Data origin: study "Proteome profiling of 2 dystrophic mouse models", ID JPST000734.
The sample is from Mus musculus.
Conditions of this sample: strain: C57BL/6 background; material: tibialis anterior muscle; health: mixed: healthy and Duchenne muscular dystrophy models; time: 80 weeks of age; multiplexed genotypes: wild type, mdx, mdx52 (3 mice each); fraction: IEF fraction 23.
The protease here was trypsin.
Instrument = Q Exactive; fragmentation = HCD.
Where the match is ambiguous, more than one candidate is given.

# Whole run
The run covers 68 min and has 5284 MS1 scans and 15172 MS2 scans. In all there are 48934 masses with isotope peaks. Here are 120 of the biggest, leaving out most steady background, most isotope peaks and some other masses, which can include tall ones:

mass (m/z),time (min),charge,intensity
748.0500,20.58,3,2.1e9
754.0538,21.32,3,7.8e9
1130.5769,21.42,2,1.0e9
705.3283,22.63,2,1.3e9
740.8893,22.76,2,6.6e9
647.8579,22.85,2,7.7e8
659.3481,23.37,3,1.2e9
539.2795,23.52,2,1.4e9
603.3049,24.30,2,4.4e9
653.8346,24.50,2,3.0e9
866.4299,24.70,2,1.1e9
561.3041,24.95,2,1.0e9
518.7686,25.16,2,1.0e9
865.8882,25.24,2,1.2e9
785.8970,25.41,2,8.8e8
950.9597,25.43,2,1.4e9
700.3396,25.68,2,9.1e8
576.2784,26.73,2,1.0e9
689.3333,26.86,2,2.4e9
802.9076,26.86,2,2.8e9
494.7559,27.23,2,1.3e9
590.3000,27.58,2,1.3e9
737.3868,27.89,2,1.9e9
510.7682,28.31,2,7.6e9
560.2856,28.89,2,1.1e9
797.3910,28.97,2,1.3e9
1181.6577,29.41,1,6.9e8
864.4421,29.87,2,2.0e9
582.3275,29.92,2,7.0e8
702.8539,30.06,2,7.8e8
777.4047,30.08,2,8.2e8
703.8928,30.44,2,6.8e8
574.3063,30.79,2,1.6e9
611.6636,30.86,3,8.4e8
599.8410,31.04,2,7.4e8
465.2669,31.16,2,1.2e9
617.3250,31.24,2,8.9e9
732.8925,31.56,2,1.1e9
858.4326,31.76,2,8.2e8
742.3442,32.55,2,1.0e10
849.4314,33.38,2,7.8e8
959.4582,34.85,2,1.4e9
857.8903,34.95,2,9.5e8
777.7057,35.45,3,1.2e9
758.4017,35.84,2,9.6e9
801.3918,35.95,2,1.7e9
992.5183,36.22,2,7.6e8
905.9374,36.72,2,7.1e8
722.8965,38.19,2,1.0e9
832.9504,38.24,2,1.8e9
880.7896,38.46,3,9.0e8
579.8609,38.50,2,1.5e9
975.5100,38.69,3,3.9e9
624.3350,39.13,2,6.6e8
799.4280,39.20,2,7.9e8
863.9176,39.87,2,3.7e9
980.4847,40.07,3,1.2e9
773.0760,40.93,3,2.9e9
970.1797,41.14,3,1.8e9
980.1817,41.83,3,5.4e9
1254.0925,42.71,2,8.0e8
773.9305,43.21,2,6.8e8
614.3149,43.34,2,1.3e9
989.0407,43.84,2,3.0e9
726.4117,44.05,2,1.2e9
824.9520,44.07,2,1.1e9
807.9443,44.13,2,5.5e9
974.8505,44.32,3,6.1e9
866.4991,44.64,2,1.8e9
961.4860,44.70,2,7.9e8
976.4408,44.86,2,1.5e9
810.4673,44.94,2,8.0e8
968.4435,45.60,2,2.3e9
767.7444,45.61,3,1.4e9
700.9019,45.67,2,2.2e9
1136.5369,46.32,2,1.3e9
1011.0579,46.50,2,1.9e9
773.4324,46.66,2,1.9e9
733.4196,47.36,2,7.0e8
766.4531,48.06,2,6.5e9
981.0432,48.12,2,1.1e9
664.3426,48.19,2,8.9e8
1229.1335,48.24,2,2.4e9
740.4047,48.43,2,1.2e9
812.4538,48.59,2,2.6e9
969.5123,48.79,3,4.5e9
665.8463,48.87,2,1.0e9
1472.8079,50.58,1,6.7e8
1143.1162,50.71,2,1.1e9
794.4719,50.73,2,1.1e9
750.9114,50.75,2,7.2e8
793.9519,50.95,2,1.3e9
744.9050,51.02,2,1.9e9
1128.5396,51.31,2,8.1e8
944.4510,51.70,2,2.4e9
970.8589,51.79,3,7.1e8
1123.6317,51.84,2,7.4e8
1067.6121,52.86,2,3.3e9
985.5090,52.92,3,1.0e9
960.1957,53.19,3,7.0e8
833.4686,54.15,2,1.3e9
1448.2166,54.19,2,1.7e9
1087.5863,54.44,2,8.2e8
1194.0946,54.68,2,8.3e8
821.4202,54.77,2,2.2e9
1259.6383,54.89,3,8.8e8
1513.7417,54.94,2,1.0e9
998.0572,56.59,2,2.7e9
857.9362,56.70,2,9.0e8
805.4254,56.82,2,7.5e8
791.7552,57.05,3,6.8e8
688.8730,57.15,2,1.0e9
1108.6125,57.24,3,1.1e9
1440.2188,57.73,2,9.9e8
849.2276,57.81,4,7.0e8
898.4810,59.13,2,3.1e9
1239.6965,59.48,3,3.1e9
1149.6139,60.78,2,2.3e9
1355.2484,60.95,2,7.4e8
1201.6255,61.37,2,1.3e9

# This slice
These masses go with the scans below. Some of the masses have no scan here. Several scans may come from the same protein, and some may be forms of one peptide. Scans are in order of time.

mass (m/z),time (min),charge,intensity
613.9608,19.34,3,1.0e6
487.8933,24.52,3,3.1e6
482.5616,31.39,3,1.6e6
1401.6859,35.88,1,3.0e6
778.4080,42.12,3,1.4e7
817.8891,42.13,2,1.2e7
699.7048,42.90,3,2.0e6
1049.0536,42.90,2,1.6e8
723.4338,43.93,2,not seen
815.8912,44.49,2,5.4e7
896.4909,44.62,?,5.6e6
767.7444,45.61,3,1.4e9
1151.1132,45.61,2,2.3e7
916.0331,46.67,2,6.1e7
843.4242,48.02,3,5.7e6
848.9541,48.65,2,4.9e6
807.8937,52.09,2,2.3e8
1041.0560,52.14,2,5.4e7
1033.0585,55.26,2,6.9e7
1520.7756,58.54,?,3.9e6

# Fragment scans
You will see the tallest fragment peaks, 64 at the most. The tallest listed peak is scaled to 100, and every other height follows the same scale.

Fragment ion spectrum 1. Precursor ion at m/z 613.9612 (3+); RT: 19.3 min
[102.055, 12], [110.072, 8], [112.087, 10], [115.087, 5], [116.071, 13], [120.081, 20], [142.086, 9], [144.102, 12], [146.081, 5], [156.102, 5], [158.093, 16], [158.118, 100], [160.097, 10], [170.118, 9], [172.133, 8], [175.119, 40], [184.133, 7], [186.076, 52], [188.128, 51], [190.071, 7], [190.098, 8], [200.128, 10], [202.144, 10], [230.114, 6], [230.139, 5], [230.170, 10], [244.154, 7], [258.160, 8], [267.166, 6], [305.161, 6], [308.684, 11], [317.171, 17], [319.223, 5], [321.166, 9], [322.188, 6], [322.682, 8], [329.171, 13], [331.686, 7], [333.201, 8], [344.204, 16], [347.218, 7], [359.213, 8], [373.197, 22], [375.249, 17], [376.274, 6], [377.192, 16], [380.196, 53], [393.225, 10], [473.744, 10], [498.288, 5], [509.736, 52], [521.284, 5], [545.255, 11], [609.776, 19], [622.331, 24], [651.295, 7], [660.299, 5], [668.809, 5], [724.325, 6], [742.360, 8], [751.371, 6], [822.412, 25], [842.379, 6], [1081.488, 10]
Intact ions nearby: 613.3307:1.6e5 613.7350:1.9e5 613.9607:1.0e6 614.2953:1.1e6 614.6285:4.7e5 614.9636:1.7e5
Candidates: {"[TMT6plex]-EREDSGDAETQAFR": "high"}
Protein: Bromodomain-containing protein 7 (Brd7, O88665)
Ions assigned:
ion	m/z
b(4) 2+	380.196
b(7) 2+	509.736
y(1)	175.119
y(7)	822.412
y(5)	622.331
imm(F)	120.081
b(9) 2+	609.776
y(1)-NH3	158.093
imm(E)	102.055
b(8) 2+	545.255
cleaved tag	230.170
y(10)	1081.488
y(3)	393.225
imm(R-NH3)	112.087
b(3) 2+	322.682
b(1)	359.213
b(2) 2+	258.160
b(4)-NH3	742.360
b(10)-H2O 2+	651.295
y(6)	751.371
b(11) 2+	724.325
y(2)-NH3	305.161
y(2)	322.188
b(2)-NH3	498.288
y(4)	521.284
b(10) 2+	660.299

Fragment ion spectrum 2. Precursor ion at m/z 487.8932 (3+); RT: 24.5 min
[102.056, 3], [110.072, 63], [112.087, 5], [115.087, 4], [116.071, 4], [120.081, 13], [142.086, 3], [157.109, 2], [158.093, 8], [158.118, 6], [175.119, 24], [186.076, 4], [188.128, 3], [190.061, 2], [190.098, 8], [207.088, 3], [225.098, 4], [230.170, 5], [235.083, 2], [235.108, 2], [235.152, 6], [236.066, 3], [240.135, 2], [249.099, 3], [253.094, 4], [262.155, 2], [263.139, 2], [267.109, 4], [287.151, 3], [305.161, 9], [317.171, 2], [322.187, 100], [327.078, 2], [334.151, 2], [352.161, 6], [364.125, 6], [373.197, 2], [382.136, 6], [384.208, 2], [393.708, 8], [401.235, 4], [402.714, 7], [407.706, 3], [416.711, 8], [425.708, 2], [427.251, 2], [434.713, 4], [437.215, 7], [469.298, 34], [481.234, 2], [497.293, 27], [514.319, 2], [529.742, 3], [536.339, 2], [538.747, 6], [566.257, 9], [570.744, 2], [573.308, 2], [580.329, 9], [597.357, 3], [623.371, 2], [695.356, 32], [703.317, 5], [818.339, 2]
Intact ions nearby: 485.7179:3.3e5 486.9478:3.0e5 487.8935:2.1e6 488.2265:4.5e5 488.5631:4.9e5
Candidates: {"[TMT6plex]-N[Ammonia-loss]GLM[Oxidation]DHEDFR": "medium"}
Protein: Alpha-actinin-2 (Actn2, Q9JI91), if the peptide is right
Ions assigned:
ion	m/z
y(2)	322.187
imm(H)	110.072
a(3)	469.298
b(5)-CH4SO	695.356
b(3)	497.293
y(1)	175.119
imm(F)	120.081
b(4)-CH4SO	580.329
y(4)	566.257
y(2)-NH3	305.161
y(1)-NH3	158.093
y(3)	437.215
int. DHE	382.136
y(5) 2+	352.161
int. DHE-H2O	364.125
imm(R-NH3)	112.087
cleaved tag	230.170
y(5)	703.317
int. DH-CO	225.098
int. HE	267.109
int. DH	253.094
int. HE-H2O	249.099
imm(E)	102.056
b(2)	384.208
y(1)-H2O	157.109
b(8) 2+	570.744
y(6)	818.339

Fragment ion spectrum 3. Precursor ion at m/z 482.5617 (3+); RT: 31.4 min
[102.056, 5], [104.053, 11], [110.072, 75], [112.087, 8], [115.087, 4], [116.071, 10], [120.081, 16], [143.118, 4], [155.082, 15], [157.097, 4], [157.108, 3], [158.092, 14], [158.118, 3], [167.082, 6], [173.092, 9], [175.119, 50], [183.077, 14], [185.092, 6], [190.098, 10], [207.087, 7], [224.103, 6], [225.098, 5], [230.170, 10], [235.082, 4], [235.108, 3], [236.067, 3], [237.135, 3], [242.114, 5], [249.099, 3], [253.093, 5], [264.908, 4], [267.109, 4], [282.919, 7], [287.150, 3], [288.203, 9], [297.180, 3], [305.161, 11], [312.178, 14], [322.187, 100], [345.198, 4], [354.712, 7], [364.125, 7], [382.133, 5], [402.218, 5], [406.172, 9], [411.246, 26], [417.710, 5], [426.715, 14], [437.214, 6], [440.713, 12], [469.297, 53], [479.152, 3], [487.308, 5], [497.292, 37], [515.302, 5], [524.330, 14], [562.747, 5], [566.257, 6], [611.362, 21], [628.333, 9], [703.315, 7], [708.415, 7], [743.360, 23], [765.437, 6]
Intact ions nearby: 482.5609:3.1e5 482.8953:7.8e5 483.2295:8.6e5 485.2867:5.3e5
Candidates: {"[TMT6plex]-N[Ammonia-loss]GLMDHEDFR": "medium"}
Protein: Alpha-actinin-2 (Actn2, Q9JI91), if the peptide is right
Ions assigned:
ion	m/z
y(2)	322.187
imm(H)	110.072
a(3)	469.297
y(1)	175.119
b(3)	497.292
b(5)	743.360
imm(F)	120.081
y(1)-NH3	158.092
b(6) 2+	440.713
imm(M)	104.053
y(2)-NH3	305.161
cleaved tag	230.170
b(4)	628.333
imm(R-NH3)	112.087
int. DHE-H2O	364.125
y(5)	703.315
y(4)	566.257
y(3)	437.214
int. DHE	382.133
int. DH-CO	225.098
imm(E)	102.056
b(8) 2+	562.747
int. DH	253.093
int. HE	267.109
int. HE-H2O	249.099
y(1)-H2O	157.108

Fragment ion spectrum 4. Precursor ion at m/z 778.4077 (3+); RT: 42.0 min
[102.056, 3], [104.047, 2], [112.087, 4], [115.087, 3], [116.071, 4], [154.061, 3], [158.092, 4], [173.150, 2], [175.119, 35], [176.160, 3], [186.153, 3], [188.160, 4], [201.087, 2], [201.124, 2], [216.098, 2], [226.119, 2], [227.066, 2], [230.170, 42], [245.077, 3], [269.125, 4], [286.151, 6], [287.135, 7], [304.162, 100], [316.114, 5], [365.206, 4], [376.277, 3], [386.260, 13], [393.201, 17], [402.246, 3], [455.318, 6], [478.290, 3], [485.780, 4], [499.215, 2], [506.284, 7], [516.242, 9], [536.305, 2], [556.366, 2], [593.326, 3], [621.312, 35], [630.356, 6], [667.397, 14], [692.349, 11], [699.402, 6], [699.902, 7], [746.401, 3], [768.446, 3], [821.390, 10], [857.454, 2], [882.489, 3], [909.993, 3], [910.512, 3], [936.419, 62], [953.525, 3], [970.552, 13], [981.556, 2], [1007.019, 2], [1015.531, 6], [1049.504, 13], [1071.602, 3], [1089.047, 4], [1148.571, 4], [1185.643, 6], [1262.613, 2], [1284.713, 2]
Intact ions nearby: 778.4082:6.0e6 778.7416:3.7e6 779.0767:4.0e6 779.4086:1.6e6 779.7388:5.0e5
Candidates: {"[TMT6plex]-M[Dioxidation]LDAEDIVNTPK[TMT6plex]PDER": "fairly high"}
Protein: Alpha-actinin-2 (Actn2, Q9JI91)
Ions assigned:
ion	m/z
y(2)	304.162
b(6)	936.419
cleaved tag	230.170
y(1)	175.119
b(3)	621.312
b(1)	393.201
int. PK[TMT6plex]PD	667.397
b(7)	1049.504
y(6)	970.552
b(4)	692.349
b(5)	821.390
y(4)	516.242
y(10) 2+ iso1	699.902
y(2)-NH3	287.135
b(2)	506.284
b(14) 2+	1015.531
y(10) 2+	699.402
y(2)-H2O	286.151
y(8)	1185.643
int. PK[TMT6plex]	455.318
int. DAE	316.114
imm(R-NH3)	112.087
b(8)	1148.571
y(6) 2+	485.780
y(1)-NH3	158.092
a(1)	365.206
a(2)	478.290
imm(E)	102.056
y(8) 2+	593.326
y(7)	1071.602
y(6)-NH3	953.525
int. ED	245.077
int. ED-H2O	227.066
int. NT	216.098
y(7) 2+	536.305
y(9)	1284.713
y(4)-NH3	499.215
int. AE	201.087
int. TPK[TMT6plex]	556.366
b(14)-NH3 2+	1007.019
b(9)	1262.613

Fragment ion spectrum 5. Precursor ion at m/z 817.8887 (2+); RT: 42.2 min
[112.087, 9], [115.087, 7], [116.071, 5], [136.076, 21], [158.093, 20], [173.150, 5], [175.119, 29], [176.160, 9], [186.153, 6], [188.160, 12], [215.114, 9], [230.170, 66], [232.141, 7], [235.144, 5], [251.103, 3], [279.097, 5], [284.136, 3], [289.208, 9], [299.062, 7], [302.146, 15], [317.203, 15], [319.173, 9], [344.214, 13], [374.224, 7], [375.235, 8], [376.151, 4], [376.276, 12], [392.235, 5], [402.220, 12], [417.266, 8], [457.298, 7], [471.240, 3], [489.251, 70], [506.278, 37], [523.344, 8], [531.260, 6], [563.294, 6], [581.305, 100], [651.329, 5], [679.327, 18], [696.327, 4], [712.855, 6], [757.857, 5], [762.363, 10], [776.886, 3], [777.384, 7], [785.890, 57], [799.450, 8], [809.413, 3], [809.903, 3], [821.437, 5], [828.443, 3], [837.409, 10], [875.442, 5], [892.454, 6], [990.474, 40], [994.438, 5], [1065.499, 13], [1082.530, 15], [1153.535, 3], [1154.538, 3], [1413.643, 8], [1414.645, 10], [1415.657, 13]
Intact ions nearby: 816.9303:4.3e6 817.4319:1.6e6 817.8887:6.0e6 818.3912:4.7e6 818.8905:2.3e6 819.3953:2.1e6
Candidates: {"[TMT6plex]-SGDW[Trp->Kynurenin]M[Oxidation]IDYVSGR": "fairly high"}
Protein: Glycogen debranching enzyme (Agl, F8VPN4)
Ions assigned:
ion	m/z
y(5)	581.305
b(3)	489.251
cleaved tag	230.170
precursor-CH4SO 2+	785.890
b(7)-CH4SO	990.474
y(1)	175.119
imm(Y)	136.076
y(1)-NH3	158.093
b(4)	679.327
y(9)-CH4SO	1082.530
y(3)-NH3	302.146
b(1)	317.203
b(5)-CH4SO	762.363
y(3)	319.173
a(1)	289.208
y(2)-NH3	215.114
imm(R-NH3)	112.087
y(2)	232.141
b(2)	374.224
y(8)-CH4SO	892.454
y(5)-H2O	563.294
b(6)-CH4SO	875.442
int. DY	279.097
a(4)	651.329
y(6)	696.327
int. DY-CO	251.103
b(8)-CH4SO iso1	1154.538
y(7)	809.413
b(8)-CH4SO	1153.535
b(3)-H2O	471.240

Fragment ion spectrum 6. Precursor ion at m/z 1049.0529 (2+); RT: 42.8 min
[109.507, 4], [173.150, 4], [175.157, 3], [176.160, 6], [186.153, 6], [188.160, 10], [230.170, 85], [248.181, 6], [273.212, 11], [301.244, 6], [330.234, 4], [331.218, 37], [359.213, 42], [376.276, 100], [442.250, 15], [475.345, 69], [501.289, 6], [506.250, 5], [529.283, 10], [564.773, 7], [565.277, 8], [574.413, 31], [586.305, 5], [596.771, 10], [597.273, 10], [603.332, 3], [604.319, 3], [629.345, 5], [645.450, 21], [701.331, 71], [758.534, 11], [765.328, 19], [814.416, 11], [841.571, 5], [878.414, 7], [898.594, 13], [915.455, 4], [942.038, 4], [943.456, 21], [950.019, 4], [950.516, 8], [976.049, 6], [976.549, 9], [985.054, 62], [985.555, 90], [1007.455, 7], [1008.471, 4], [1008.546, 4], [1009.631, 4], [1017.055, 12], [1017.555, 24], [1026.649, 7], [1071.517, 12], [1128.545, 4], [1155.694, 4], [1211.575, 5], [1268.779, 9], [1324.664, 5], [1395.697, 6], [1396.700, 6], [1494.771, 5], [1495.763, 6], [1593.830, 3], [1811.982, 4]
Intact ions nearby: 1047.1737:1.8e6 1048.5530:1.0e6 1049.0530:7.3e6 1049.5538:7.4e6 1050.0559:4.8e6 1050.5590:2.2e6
Candidates: {"[TMT6plex]-EM[Oxidation]SGDLEQGM[Oxidation]LAVVK[TMT6plex]": "high"}
Protein: Annexin A11 (Anxa11, P97384)
Ions assigned:
ion	m/z
y(1)	376.276
cleaved tag	230.170
b(5)-CH4SO	701.331
y(2)	475.345
b(1)	359.213
a(1)	331.218
y(3)	574.413
precursor-CH4SO 2+ iso1	1017.555
b(7)-CH4SO	943.456
y(4)	645.450
b(5)	765.328
b(2)-CH4SO	442.250
y(7)-CH4SO	898.594
precursor-CH4SO 2+	1017.055
b(8)-CH4SO	1071.517
y(5)	758.534
b(6)-CH4SO	814.416
b(3)-CH4SO	529.283
y(10)-CH4SO	1268.779
y(8)-CH4SO	1026.649
b(6)	878.414
b(7)	1007.455
y(6)-CH4SO	841.571
b(2)	506.250
b(4)-CH4SO	586.305
b(9)-CH4SO	1128.545
y(9)-CH4SO	1155.694

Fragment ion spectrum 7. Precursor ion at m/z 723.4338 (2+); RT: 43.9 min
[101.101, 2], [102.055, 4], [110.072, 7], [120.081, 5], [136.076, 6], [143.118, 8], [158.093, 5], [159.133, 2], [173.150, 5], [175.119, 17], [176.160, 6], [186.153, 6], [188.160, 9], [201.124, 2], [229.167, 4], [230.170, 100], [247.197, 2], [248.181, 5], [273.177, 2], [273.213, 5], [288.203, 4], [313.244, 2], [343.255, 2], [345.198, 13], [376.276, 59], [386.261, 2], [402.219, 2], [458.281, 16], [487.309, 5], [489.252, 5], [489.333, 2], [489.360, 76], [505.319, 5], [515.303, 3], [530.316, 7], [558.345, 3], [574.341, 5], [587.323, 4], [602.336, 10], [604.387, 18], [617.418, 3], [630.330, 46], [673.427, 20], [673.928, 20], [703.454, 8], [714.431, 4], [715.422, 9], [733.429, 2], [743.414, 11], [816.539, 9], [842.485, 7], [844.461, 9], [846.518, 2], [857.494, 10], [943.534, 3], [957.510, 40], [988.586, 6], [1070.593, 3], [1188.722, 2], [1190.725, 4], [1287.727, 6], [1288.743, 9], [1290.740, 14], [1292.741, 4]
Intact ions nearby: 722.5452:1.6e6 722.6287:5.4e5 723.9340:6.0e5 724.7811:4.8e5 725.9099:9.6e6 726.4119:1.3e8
Candidates: {"[TMT6plex]-K[Succinyl]GDIVDIK[TMT6plex]": "fairly high"}
Protein: Large ribosomal subunit protein eL21 (Rpl21, O09167)
Ions assigned:
ion	m/z
cleaved tag	230.170
y(2)	489.360
y(1)	376.276
b(3)	630.330
b(6)	957.510
y(3)	604.387
b(1)	458.281
b(4)	743.414
a(3)	602.336
a(4)	715.422
y(5)	816.539
y(4)	703.454
b(5)	842.485
y(7)	988.586
a(2)	487.309
precursor-H2O 2+	714.431
b(7)	1070.593
b(2)	515.303

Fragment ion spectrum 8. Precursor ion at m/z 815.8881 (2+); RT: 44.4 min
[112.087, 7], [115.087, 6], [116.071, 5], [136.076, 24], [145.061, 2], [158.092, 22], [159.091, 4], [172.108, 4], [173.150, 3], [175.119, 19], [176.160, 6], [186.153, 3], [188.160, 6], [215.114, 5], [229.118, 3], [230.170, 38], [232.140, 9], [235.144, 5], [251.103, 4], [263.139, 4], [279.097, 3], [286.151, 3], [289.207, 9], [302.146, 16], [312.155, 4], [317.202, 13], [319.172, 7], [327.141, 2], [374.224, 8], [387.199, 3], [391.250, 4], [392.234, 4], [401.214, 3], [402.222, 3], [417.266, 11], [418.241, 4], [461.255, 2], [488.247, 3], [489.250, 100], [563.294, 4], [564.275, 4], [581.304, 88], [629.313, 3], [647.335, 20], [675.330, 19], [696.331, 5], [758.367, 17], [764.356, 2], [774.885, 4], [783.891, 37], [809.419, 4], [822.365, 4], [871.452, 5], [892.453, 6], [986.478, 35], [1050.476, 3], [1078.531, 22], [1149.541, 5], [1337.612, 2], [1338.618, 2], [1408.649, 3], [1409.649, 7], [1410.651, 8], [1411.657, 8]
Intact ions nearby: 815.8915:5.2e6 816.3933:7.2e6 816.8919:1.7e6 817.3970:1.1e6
Relative to scan 5, this peptide measures about 4.00 Da lighter. Shared peaks include scan 5's b(2), b(3), y(1), y(2), y(3), y(5), y(6) and y(7). Moved by the same mass: that scan's b(4) to 675.330.
Candidates: {"[TMT6plex]-SGDWM[Oxidation]IDYVSGR": "high"}
Protein: Glycogen debranching enzyme (Agl, F8VPN4)
Ions assigned:
ion	m/z
b(3)	489.250
y(5)	581.304
cleaved tag	230.170
precursor-CH4SO 2+	783.891
b(7)-CH4SO	986.478
imm(Y)	136.076
y(9)-CH4SO	1078.531
y(1)-NH3	158.092
a(4)	647.335
y(1)	175.119
b(4)	675.330
b(5)-CH4SO	758.367
y(3)-NH3	302.146
b(1)	317.202
y(2)	232.140
a(1)	289.207
b(2)	374.224
y(3)	319.172
imm(R-NH3)	112.087
y(8)-CH4SO	892.453
int. YV-CO	235.144
y(2)-NH3	215.114
b(8)-CH4SO	1149.541
y(6)	696.331
b(6)-CH4SO	871.452
y(4)	418.241
y(5)-NH3	564.275
y(7)	809.419
int. DY-CO	251.103
y(5)-H2O	563.294
int. YV	263.139
b(5)	822.365
imm(W)	159.091
int. DY	279.097
int. ID	229.118
b(7)	1050.476
y(4)-NH3	401.214
a(3)	461.255
int. SG	145.061

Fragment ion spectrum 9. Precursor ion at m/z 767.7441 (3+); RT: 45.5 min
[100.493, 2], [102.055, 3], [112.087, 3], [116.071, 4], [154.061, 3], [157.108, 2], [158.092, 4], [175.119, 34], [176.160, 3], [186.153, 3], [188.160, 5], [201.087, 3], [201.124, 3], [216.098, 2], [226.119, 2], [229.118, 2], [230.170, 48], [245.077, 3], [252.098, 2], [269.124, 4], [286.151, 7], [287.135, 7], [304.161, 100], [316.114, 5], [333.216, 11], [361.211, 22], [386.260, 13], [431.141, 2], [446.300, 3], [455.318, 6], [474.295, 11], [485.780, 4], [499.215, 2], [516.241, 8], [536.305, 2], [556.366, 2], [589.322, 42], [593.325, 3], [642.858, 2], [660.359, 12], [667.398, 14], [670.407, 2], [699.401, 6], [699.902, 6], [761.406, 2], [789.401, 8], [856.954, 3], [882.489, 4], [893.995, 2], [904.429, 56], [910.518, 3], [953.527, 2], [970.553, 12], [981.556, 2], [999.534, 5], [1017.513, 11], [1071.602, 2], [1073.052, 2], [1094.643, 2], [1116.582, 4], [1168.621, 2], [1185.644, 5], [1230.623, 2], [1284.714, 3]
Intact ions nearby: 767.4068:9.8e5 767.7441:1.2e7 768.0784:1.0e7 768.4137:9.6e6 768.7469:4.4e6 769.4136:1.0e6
Relative to scan 4, this peptide measures about 31.99 Da lighter. Recurring here: that scan's y(6), y(6) 2+, y(7), y(7) 2+, y(8), y(8) 2+, y(9) and y(10) 2+. Moved by the same mass: scan 4's b(1) to 361.211, b(2) to 474.295, b(3) to 589.322, b(4) to 660.359, b(5) to 789.401.
Candidates: {"[TMT6plex]-MLDAEDIVNTPK[TMT6plex]PDER": "high"}
Protein: Alpha-actinin-2 (Actn2, Q9JI91)
Ions assigned:
ion	m/z
y(2)	304.161
b(6)	904.429
cleaved tag	230.170
b(3)	589.322
y(1)	175.119
b(1)	361.211
int. PK[TMT6plex]PD	667.398
b(4)	660.359
y(6)	970.553
b(7)	1017.513
b(2)	474.295
a(1)	333.216
b(5)	789.401
y(4)	516.241
y(2)-NH3	287.135
y(2)-H2O	286.151
int. PK[TMT6plex]	455.318
y(10) 2+ iso1	699.902
y(10) 2+	699.401
y(8)	1185.644
b(14) 2+	999.534
int. DAE	316.114
y(6) 2+	485.780
b(8)	1116.582
y(1)-NH3	158.092
y(13) 2+	856.954
y(9)	1284.714
imm(R-NH3)	112.087
int. ED	245.077
int. LD-CO	201.124
y(8) 2+	593.325
imm(E)	102.055
a(2)	446.300
int. AE	201.087
int. LD	229.118
b(9)	1230.623
y(6)-NH3	953.527
y(7)	1071.602
int. DAED	431.141
int. NTPK[TMT6plex]	670.407
y(4)-NH3	499.215
y(7) 2+	536.305
y(8)-NH3	1168.621
y(1)-H2O	157.108
a(5)	761.406
y(9) 2+	642.858
int. TPK[TMT6plex]	556.366
int. NT	216.098

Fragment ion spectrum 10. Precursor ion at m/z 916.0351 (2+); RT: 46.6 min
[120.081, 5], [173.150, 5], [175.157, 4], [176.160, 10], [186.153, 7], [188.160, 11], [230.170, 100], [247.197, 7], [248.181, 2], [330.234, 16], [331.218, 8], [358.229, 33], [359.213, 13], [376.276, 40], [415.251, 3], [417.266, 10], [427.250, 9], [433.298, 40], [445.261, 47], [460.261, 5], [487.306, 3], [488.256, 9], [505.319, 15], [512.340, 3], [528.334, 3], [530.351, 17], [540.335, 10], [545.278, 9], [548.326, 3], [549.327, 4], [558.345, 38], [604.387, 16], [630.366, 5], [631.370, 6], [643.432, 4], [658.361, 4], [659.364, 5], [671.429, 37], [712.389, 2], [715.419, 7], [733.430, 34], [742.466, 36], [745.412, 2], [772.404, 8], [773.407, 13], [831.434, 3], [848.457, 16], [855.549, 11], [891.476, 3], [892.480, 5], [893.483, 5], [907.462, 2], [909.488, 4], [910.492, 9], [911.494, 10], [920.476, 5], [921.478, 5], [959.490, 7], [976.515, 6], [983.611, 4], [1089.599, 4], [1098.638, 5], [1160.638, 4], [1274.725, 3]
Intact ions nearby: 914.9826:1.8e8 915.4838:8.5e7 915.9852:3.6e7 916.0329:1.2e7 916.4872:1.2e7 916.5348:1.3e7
Candidates: {"[TMT6plex]-QSILAIQN[Deamidated]EVEK[TMT6plex]": "high"}
Protein: Alpha-actinin-2 (Actn2, Q9JI91)
Ions assigned:
ion	m/z
cleaved tag	230.170
b(2)	445.261
y(1)	376.276
b(3)	558.345
b(4)	671.429
b(5)	742.466
y(4)	733.430
b(1)	358.229
a(3)	530.351
a(1)	330.234
y(3)	604.387
y(5)	848.457
y(2)	505.319
b(6)	855.549
b(3)-H2O	540.335
a(2)	417.266
b(2)-H2O	427.250
y(4)-H2O	715.419
y(6)-NH3	959.490
y(6)	976.515
b(8)	1098.638
y(7)	1089.599
b(7)	983.611
a(4)	643.432
y(8)	1160.638
y(5)-NH3	831.434
y(2)-H2O	487.306

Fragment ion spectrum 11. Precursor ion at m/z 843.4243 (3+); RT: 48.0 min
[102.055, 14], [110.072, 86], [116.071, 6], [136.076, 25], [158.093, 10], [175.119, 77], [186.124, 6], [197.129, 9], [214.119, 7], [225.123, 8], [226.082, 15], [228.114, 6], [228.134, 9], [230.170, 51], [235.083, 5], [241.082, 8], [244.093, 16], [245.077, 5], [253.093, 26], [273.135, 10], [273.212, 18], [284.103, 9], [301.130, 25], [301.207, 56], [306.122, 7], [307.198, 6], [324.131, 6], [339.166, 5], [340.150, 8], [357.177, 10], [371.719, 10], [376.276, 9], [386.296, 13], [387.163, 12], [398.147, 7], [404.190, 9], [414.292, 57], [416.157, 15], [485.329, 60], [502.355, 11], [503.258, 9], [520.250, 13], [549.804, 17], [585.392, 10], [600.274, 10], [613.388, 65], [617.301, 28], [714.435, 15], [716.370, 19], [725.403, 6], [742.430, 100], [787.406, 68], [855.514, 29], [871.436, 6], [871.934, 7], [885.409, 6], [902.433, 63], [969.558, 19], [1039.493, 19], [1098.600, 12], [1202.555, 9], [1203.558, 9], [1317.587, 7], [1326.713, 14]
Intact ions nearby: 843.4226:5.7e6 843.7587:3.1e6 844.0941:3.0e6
Candidates: {"[TMT6plex]-AIAQELNELDYHDAVNVNDR": "high"}
Protein: Alpha-actinin-2 (Actn2, Q9JI91)
Ions assigned:
ion	m/z
b(5)	742.430
imm(H)	110.072
y(1)	175.119
y(7)	787.406
b(4)	613.388
y(8)	902.433
b(3)	485.329
b(2)	414.292
b(1)	301.207
cleaved tag	230.170
b(6)	855.514
y(5)	617.301
int. HD	253.093
imm(Y)	136.076
int. YH	301.130
y(6)	716.370
y(9)	1039.493
b(7)	969.558
a(1)	273.212
int. NE	244.093
int. NE-H2O	226.082
int. DYH	416.157
a(5)	714.435
b(10)	1326.713
imm(E)	102.055
y(9) 2+	520.250
a(2)	386.296
y(3)-NH3	387.163
b(8)	1098.600
a(4)	585.392
y(1)-NH3	158.093
y(5)-NH3	600.274
int. ELN	357.177
int. YH-CO	273.135
int. LN	228.134
y(4)	503.258
y(10) iso1	1203.558
y(3)	404.190
y(10)	1202.555
b(13) 2+ iso1	871.934
y(11)	1317.587
int. VN	214.119
b(5)-NH3	725.403
int. HDA	324.131
b(13) 2+	871.436
y(8)-NH3	885.409
int. VN-CO	186.124
int. ELN-H2O	339.166

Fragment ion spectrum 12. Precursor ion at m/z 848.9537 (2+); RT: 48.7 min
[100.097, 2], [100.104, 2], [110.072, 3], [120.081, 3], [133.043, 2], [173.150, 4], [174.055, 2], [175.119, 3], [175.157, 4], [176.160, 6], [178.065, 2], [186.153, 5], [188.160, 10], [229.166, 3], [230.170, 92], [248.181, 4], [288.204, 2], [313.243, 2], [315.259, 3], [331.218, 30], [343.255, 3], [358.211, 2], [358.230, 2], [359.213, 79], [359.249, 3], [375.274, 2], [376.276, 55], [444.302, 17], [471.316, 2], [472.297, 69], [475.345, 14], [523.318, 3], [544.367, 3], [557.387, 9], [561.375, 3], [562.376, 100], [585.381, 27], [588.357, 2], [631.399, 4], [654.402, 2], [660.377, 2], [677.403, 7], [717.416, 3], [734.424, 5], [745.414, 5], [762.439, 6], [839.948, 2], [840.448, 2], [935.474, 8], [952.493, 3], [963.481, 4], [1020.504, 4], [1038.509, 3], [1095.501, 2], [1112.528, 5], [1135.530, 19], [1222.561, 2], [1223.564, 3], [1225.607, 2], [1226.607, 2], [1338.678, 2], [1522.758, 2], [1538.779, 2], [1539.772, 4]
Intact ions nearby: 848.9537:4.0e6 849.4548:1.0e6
Candidates: {"[TMT6plex]-ELIC[Carbamidomethyl]W[Dioxidation]GDSVK[TMT6plex]": "fairly high"}
Protein: Glycogen debranching enzyme (Agl, F8VPN4)
Ions assigned:
ion	m/z
y(3)	562.376
cleaved tag	230.170
b(1)	359.213
b(2)	472.297
y(1)	376.276
a(1)	331.218
b(3)	585.381
b(7)	1135.530
a(2)	444.302
y(2)	475.345
a(3)	557.387
y(6)-NH3	935.474
y(4)	677.403
b(4)	745.414
y(5)	734.424
y(7)	1112.528
b(5)	963.481
b(6)	1020.504
y(3)-H2O	544.367
a(4)	717.416
y(1)-NH3	359.249
b(8) iso1	1223.564
y(6)	952.493
precursor-H2O 2+ iso1	840.448
y(8) iso1	1226.607
imm(C(cam))	133.043
b(8)	1222.561
y(8)	1225.607
y(4)-NH3	660.377
precursor-H2O 2+	839.948
y(7)-NH3	1095.501

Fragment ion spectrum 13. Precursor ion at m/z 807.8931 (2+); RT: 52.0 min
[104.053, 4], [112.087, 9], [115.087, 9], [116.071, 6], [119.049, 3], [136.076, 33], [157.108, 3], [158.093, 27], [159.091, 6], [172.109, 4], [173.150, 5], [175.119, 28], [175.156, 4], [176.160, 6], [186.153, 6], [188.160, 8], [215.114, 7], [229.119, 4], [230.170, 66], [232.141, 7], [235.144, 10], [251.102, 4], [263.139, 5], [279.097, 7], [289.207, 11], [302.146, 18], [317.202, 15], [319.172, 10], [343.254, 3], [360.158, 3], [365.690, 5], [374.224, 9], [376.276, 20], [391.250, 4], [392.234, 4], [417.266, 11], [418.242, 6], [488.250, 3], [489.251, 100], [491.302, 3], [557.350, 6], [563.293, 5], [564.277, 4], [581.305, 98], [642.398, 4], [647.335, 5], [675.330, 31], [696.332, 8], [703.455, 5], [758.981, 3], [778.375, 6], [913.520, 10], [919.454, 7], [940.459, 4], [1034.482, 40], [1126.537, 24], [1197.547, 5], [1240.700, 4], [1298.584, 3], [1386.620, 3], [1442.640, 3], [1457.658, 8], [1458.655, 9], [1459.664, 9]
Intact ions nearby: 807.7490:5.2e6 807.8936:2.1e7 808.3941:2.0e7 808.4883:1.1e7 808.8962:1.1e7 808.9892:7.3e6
Compared with scan 8, the neutral mass is about 15.99 Da lighter. The peaks in common include scan 8's b(3), b(4), y(1), y(2), y(3), y(4), y(5) and y(6). Moved by the same mass: scan 8's b(7) to 1034.482.
Candidates: {"[TMT6plex]-SGDWMIDYVSGR": "high"}
Protein: Glycogen debranching enzyme (Agl, F8VPN4)
Ions assigned:
ion	m/z
b(3)	489.251
y(5)	581.305
cleaved tag	230.170
b(7)	1034.482
imm(Y)	136.076
b(4)	675.330
y(1)	175.119
y(1)-NH3	158.093
y(9)	1126.537
y(3)-NH3	302.146
b(1)	317.202
a(1)	289.207
y(3)	319.172
int. YV-CO	235.144
b(2)	374.224
imm(R-NH3)	112.087
y(6)	696.332
y(2)	232.141
y(2)-NH3	215.114
int. DY	279.097
b(6)	919.454
y(4)	418.242
imm(W)	159.091
int. YV	263.139
b(8)	1197.547
a(4)	647.335
y(5)-H2O	563.293
int. DY-CO	251.102
int. ID	229.119
imm(M)	104.053
y(8)	940.459
y(5)-NH3	564.277
int. MID	360.158
y(1)-H2O	157.108
y(11)	1298.584

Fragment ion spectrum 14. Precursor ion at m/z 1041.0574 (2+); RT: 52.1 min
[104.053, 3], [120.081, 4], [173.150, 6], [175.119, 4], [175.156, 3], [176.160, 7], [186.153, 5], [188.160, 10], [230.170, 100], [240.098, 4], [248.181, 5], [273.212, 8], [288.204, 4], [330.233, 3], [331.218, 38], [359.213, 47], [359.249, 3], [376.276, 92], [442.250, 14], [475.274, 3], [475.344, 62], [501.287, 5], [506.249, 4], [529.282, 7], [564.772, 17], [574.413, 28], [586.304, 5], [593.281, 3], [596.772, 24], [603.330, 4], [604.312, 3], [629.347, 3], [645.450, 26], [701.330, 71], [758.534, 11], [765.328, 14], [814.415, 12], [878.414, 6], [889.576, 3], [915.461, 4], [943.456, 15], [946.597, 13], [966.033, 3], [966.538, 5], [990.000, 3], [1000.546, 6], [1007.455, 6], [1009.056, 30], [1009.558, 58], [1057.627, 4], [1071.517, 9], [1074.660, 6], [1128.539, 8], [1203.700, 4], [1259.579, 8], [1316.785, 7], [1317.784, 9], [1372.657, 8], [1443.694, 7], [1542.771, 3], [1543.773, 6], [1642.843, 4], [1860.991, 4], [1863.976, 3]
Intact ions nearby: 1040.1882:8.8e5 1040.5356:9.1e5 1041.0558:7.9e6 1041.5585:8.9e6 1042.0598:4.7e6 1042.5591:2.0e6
Relative to scan 6, this peptide measures about 15.99 Da lighter. Shared peaks include that scan's b(5), b(6), b(7), y(1), y(2), y(3), y(4) and y(5).
Candidates: {"[TMT6plex]-EM[Oxidation]SGDLEQGMLAVVK[TMT6plex]": "high"}
Protein: Annexin A11 (Anxa11, P97384)
Ions assigned:
ion	m/z
cleaved tag	230.170
y(1)	376.276
b(5)-CH4SO	701.330
y(2)	475.344
precursor-CH4SO 2+ iso1	1009.558
b(1)	359.213
a(1)	331.218
precursor-CH4SO 2+	1009.056
y(3)	574.413
y(4)	645.450
b(7)-CH4SO	943.456
b(5)	765.328
b(2)-CH4SO	442.250
y(7)	946.597
b(6)-CH4SO	814.415
y(5)	758.534
y(10) iso1	1317.784
b(8)-CH4SO	1071.517
b(9)-CH4SO	1128.539
b(10)-CH4SO	1259.579
b(11)-CH4SO	1372.657
y(10)	1316.785
b(12)-CH4SO	1443.694
b(3)-CH4SO	529.282
y(8)	1074.660
b(13)-CH4SO iso1	1543.773
b(6)	878.414
b(7)	1007.455
b(4)-CH4SO	586.304
y(8)-NH3	1057.627
b(2)	506.249
y(9)	1203.700
y(1)-NH3	359.249
b(3)	593.281
b(13)-CH4SO	1542.771
imm(M)	104.053
y(6)	889.576

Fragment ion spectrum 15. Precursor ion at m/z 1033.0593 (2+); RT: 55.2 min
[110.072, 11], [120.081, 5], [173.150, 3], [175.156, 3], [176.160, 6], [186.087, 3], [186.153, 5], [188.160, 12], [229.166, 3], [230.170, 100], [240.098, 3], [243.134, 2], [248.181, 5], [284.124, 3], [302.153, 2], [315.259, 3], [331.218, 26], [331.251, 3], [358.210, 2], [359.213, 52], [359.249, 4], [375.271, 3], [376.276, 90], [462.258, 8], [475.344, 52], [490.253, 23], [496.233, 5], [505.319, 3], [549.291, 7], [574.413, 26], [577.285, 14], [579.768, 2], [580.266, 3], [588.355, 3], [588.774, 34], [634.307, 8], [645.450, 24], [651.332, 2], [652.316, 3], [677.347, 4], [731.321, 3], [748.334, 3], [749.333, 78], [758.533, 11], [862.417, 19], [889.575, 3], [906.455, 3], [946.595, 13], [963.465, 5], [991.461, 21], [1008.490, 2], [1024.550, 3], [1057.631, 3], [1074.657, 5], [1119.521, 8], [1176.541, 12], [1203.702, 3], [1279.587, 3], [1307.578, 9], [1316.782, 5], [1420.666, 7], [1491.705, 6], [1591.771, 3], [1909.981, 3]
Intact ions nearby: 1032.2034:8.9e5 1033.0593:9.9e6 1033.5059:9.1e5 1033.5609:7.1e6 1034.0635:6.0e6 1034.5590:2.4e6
Relative to scan 14, this peptide measures about 16.00 Da lighter. The peaks in common include that scan's y(3), y(4), y(5), y(6), y(7), y(8), y(9) and y(10). Moved by the same mass: that scan's b(2) to 490.253, b(3) to 577.285, b(5) to 749.333, b(6) to 862.417, b(7) to 991.461.
Candidates: {"[TMT6plex]-EMSGDLEQGMLAVVK[TMT6plex]": "high"}
Protein: Annexin A11 (Anxa11, P97384)
Ions assigned:
ion	m/z
cleaved tag	230.170
y(1)	376.276
b(5)	749.333
y(2)	475.344
b(1)	359.213
y(3)	574.413
a(1)	331.218
y(4)	645.450
b(2)	490.253
b(7)	991.461
b(6)	862.417
b(3)	577.285
y(7)	946.595
b(9)	1176.541
y(5)	758.533
b(10)	1307.578
b(4)	634.307
a(2)	462.258
b(8)	1119.521
b(11)	1420.666
a(3)	549.291
b(12)	1491.705
a(7)	963.465
y(10)	1316.782
y(8)	1074.657
y(1)-NH3	359.249
precursor-NH3 2+	1024.550
y(8)-NH3	1057.631
a(10)	1279.587
y(6)	889.575
int. QG	186.087
y(9)	1203.702
b(5)-H2O	731.321
int. LE	243.134
int. GML	302.153

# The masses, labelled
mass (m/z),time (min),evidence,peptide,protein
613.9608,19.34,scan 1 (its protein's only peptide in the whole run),[TMT6plex]-EREDSGDAETQAFR,Brd7 (rests on one peptide)
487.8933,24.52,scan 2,[TMT6plex]-N[Ammonia-loss]GLM[Oxidation]DHEDFR (uncertain),"Actn2, if the peptide is right"
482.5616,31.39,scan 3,[TMT6plex]-N[Ammonia-loss]GLMDHEDFR (uncertain),"Actn2, if the peptide is right"
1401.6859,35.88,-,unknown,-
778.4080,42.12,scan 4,[TMT6plex]-M[Dioxidation]LDAEDIVNTPK[TMT6plex]PDER,Actn2
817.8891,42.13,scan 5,[TMT6plex]-SGDW[Trp->Kynurenin]M[Oxidation]IDYVSGR,Agl
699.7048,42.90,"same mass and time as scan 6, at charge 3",[TMT6plex]-EM[Oxidation]SGDLEQGM[Oxidation]LAVVK[TMT6plex],Anxa11
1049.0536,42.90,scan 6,[TMT6plex]-EM[Oxidation]SGDLEQGM[Oxidation]LAVVK[TMT6plex],Anxa11
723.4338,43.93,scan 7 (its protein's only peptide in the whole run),[TMT6plex]-K[Succinyl]GDIVDIK[TMT6plex],Rpl21 (rests on one peptide)
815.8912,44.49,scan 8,[TMT6plex]-SGDWM[Oxidation]IDYVSGR,Agl
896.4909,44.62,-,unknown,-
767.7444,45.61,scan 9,[TMT6plex]-MLDAEDIVNTPK[TMT6plex]PDER,Actn2
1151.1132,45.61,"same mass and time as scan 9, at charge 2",[TMT6plex]-MLDAEDIVNTPK[TMT6plex]PDER,Actn2
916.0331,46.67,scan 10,[TMT6plex]-QSILAIQN[Deamidated]EVEK[TMT6plex],Actn2
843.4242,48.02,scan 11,[TMT6plex]-AIAQELNELDYHDAVNVNDR,Actn2
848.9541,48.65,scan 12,[TMT6plex]-ELIC[Carbamidomethyl]W[Dioxidation]GDSVK[TMT6plex],Agl
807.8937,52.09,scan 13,[TMT6plex]-SGDWMIDYVSGR,Agl
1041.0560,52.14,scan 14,[TMT6plex]-EM[Oxidation]SGDLEQGMLAVVK[TMT6plex],Anxa11
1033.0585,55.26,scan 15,[TMT6plex]-EMSGDLEQGMLAVVK[TMT6plex],Anxa11
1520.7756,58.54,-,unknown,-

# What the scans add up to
- Scans 4, 9, 10 and 11: 3 peptides of Alpha-actinin-2 (Actn2, Q9JI91). These scans cover residues 228-243, 463-482 and 573-584 of its 894 residues. Scans 2 and 3 may belong here too.
- Scans 5, 8, 12 and 13: 2 peptides of Glycogen debranching enzyme (Agl, F8VPN4). These scans cover residues 483-492 and 962-973 of its 1532 residues.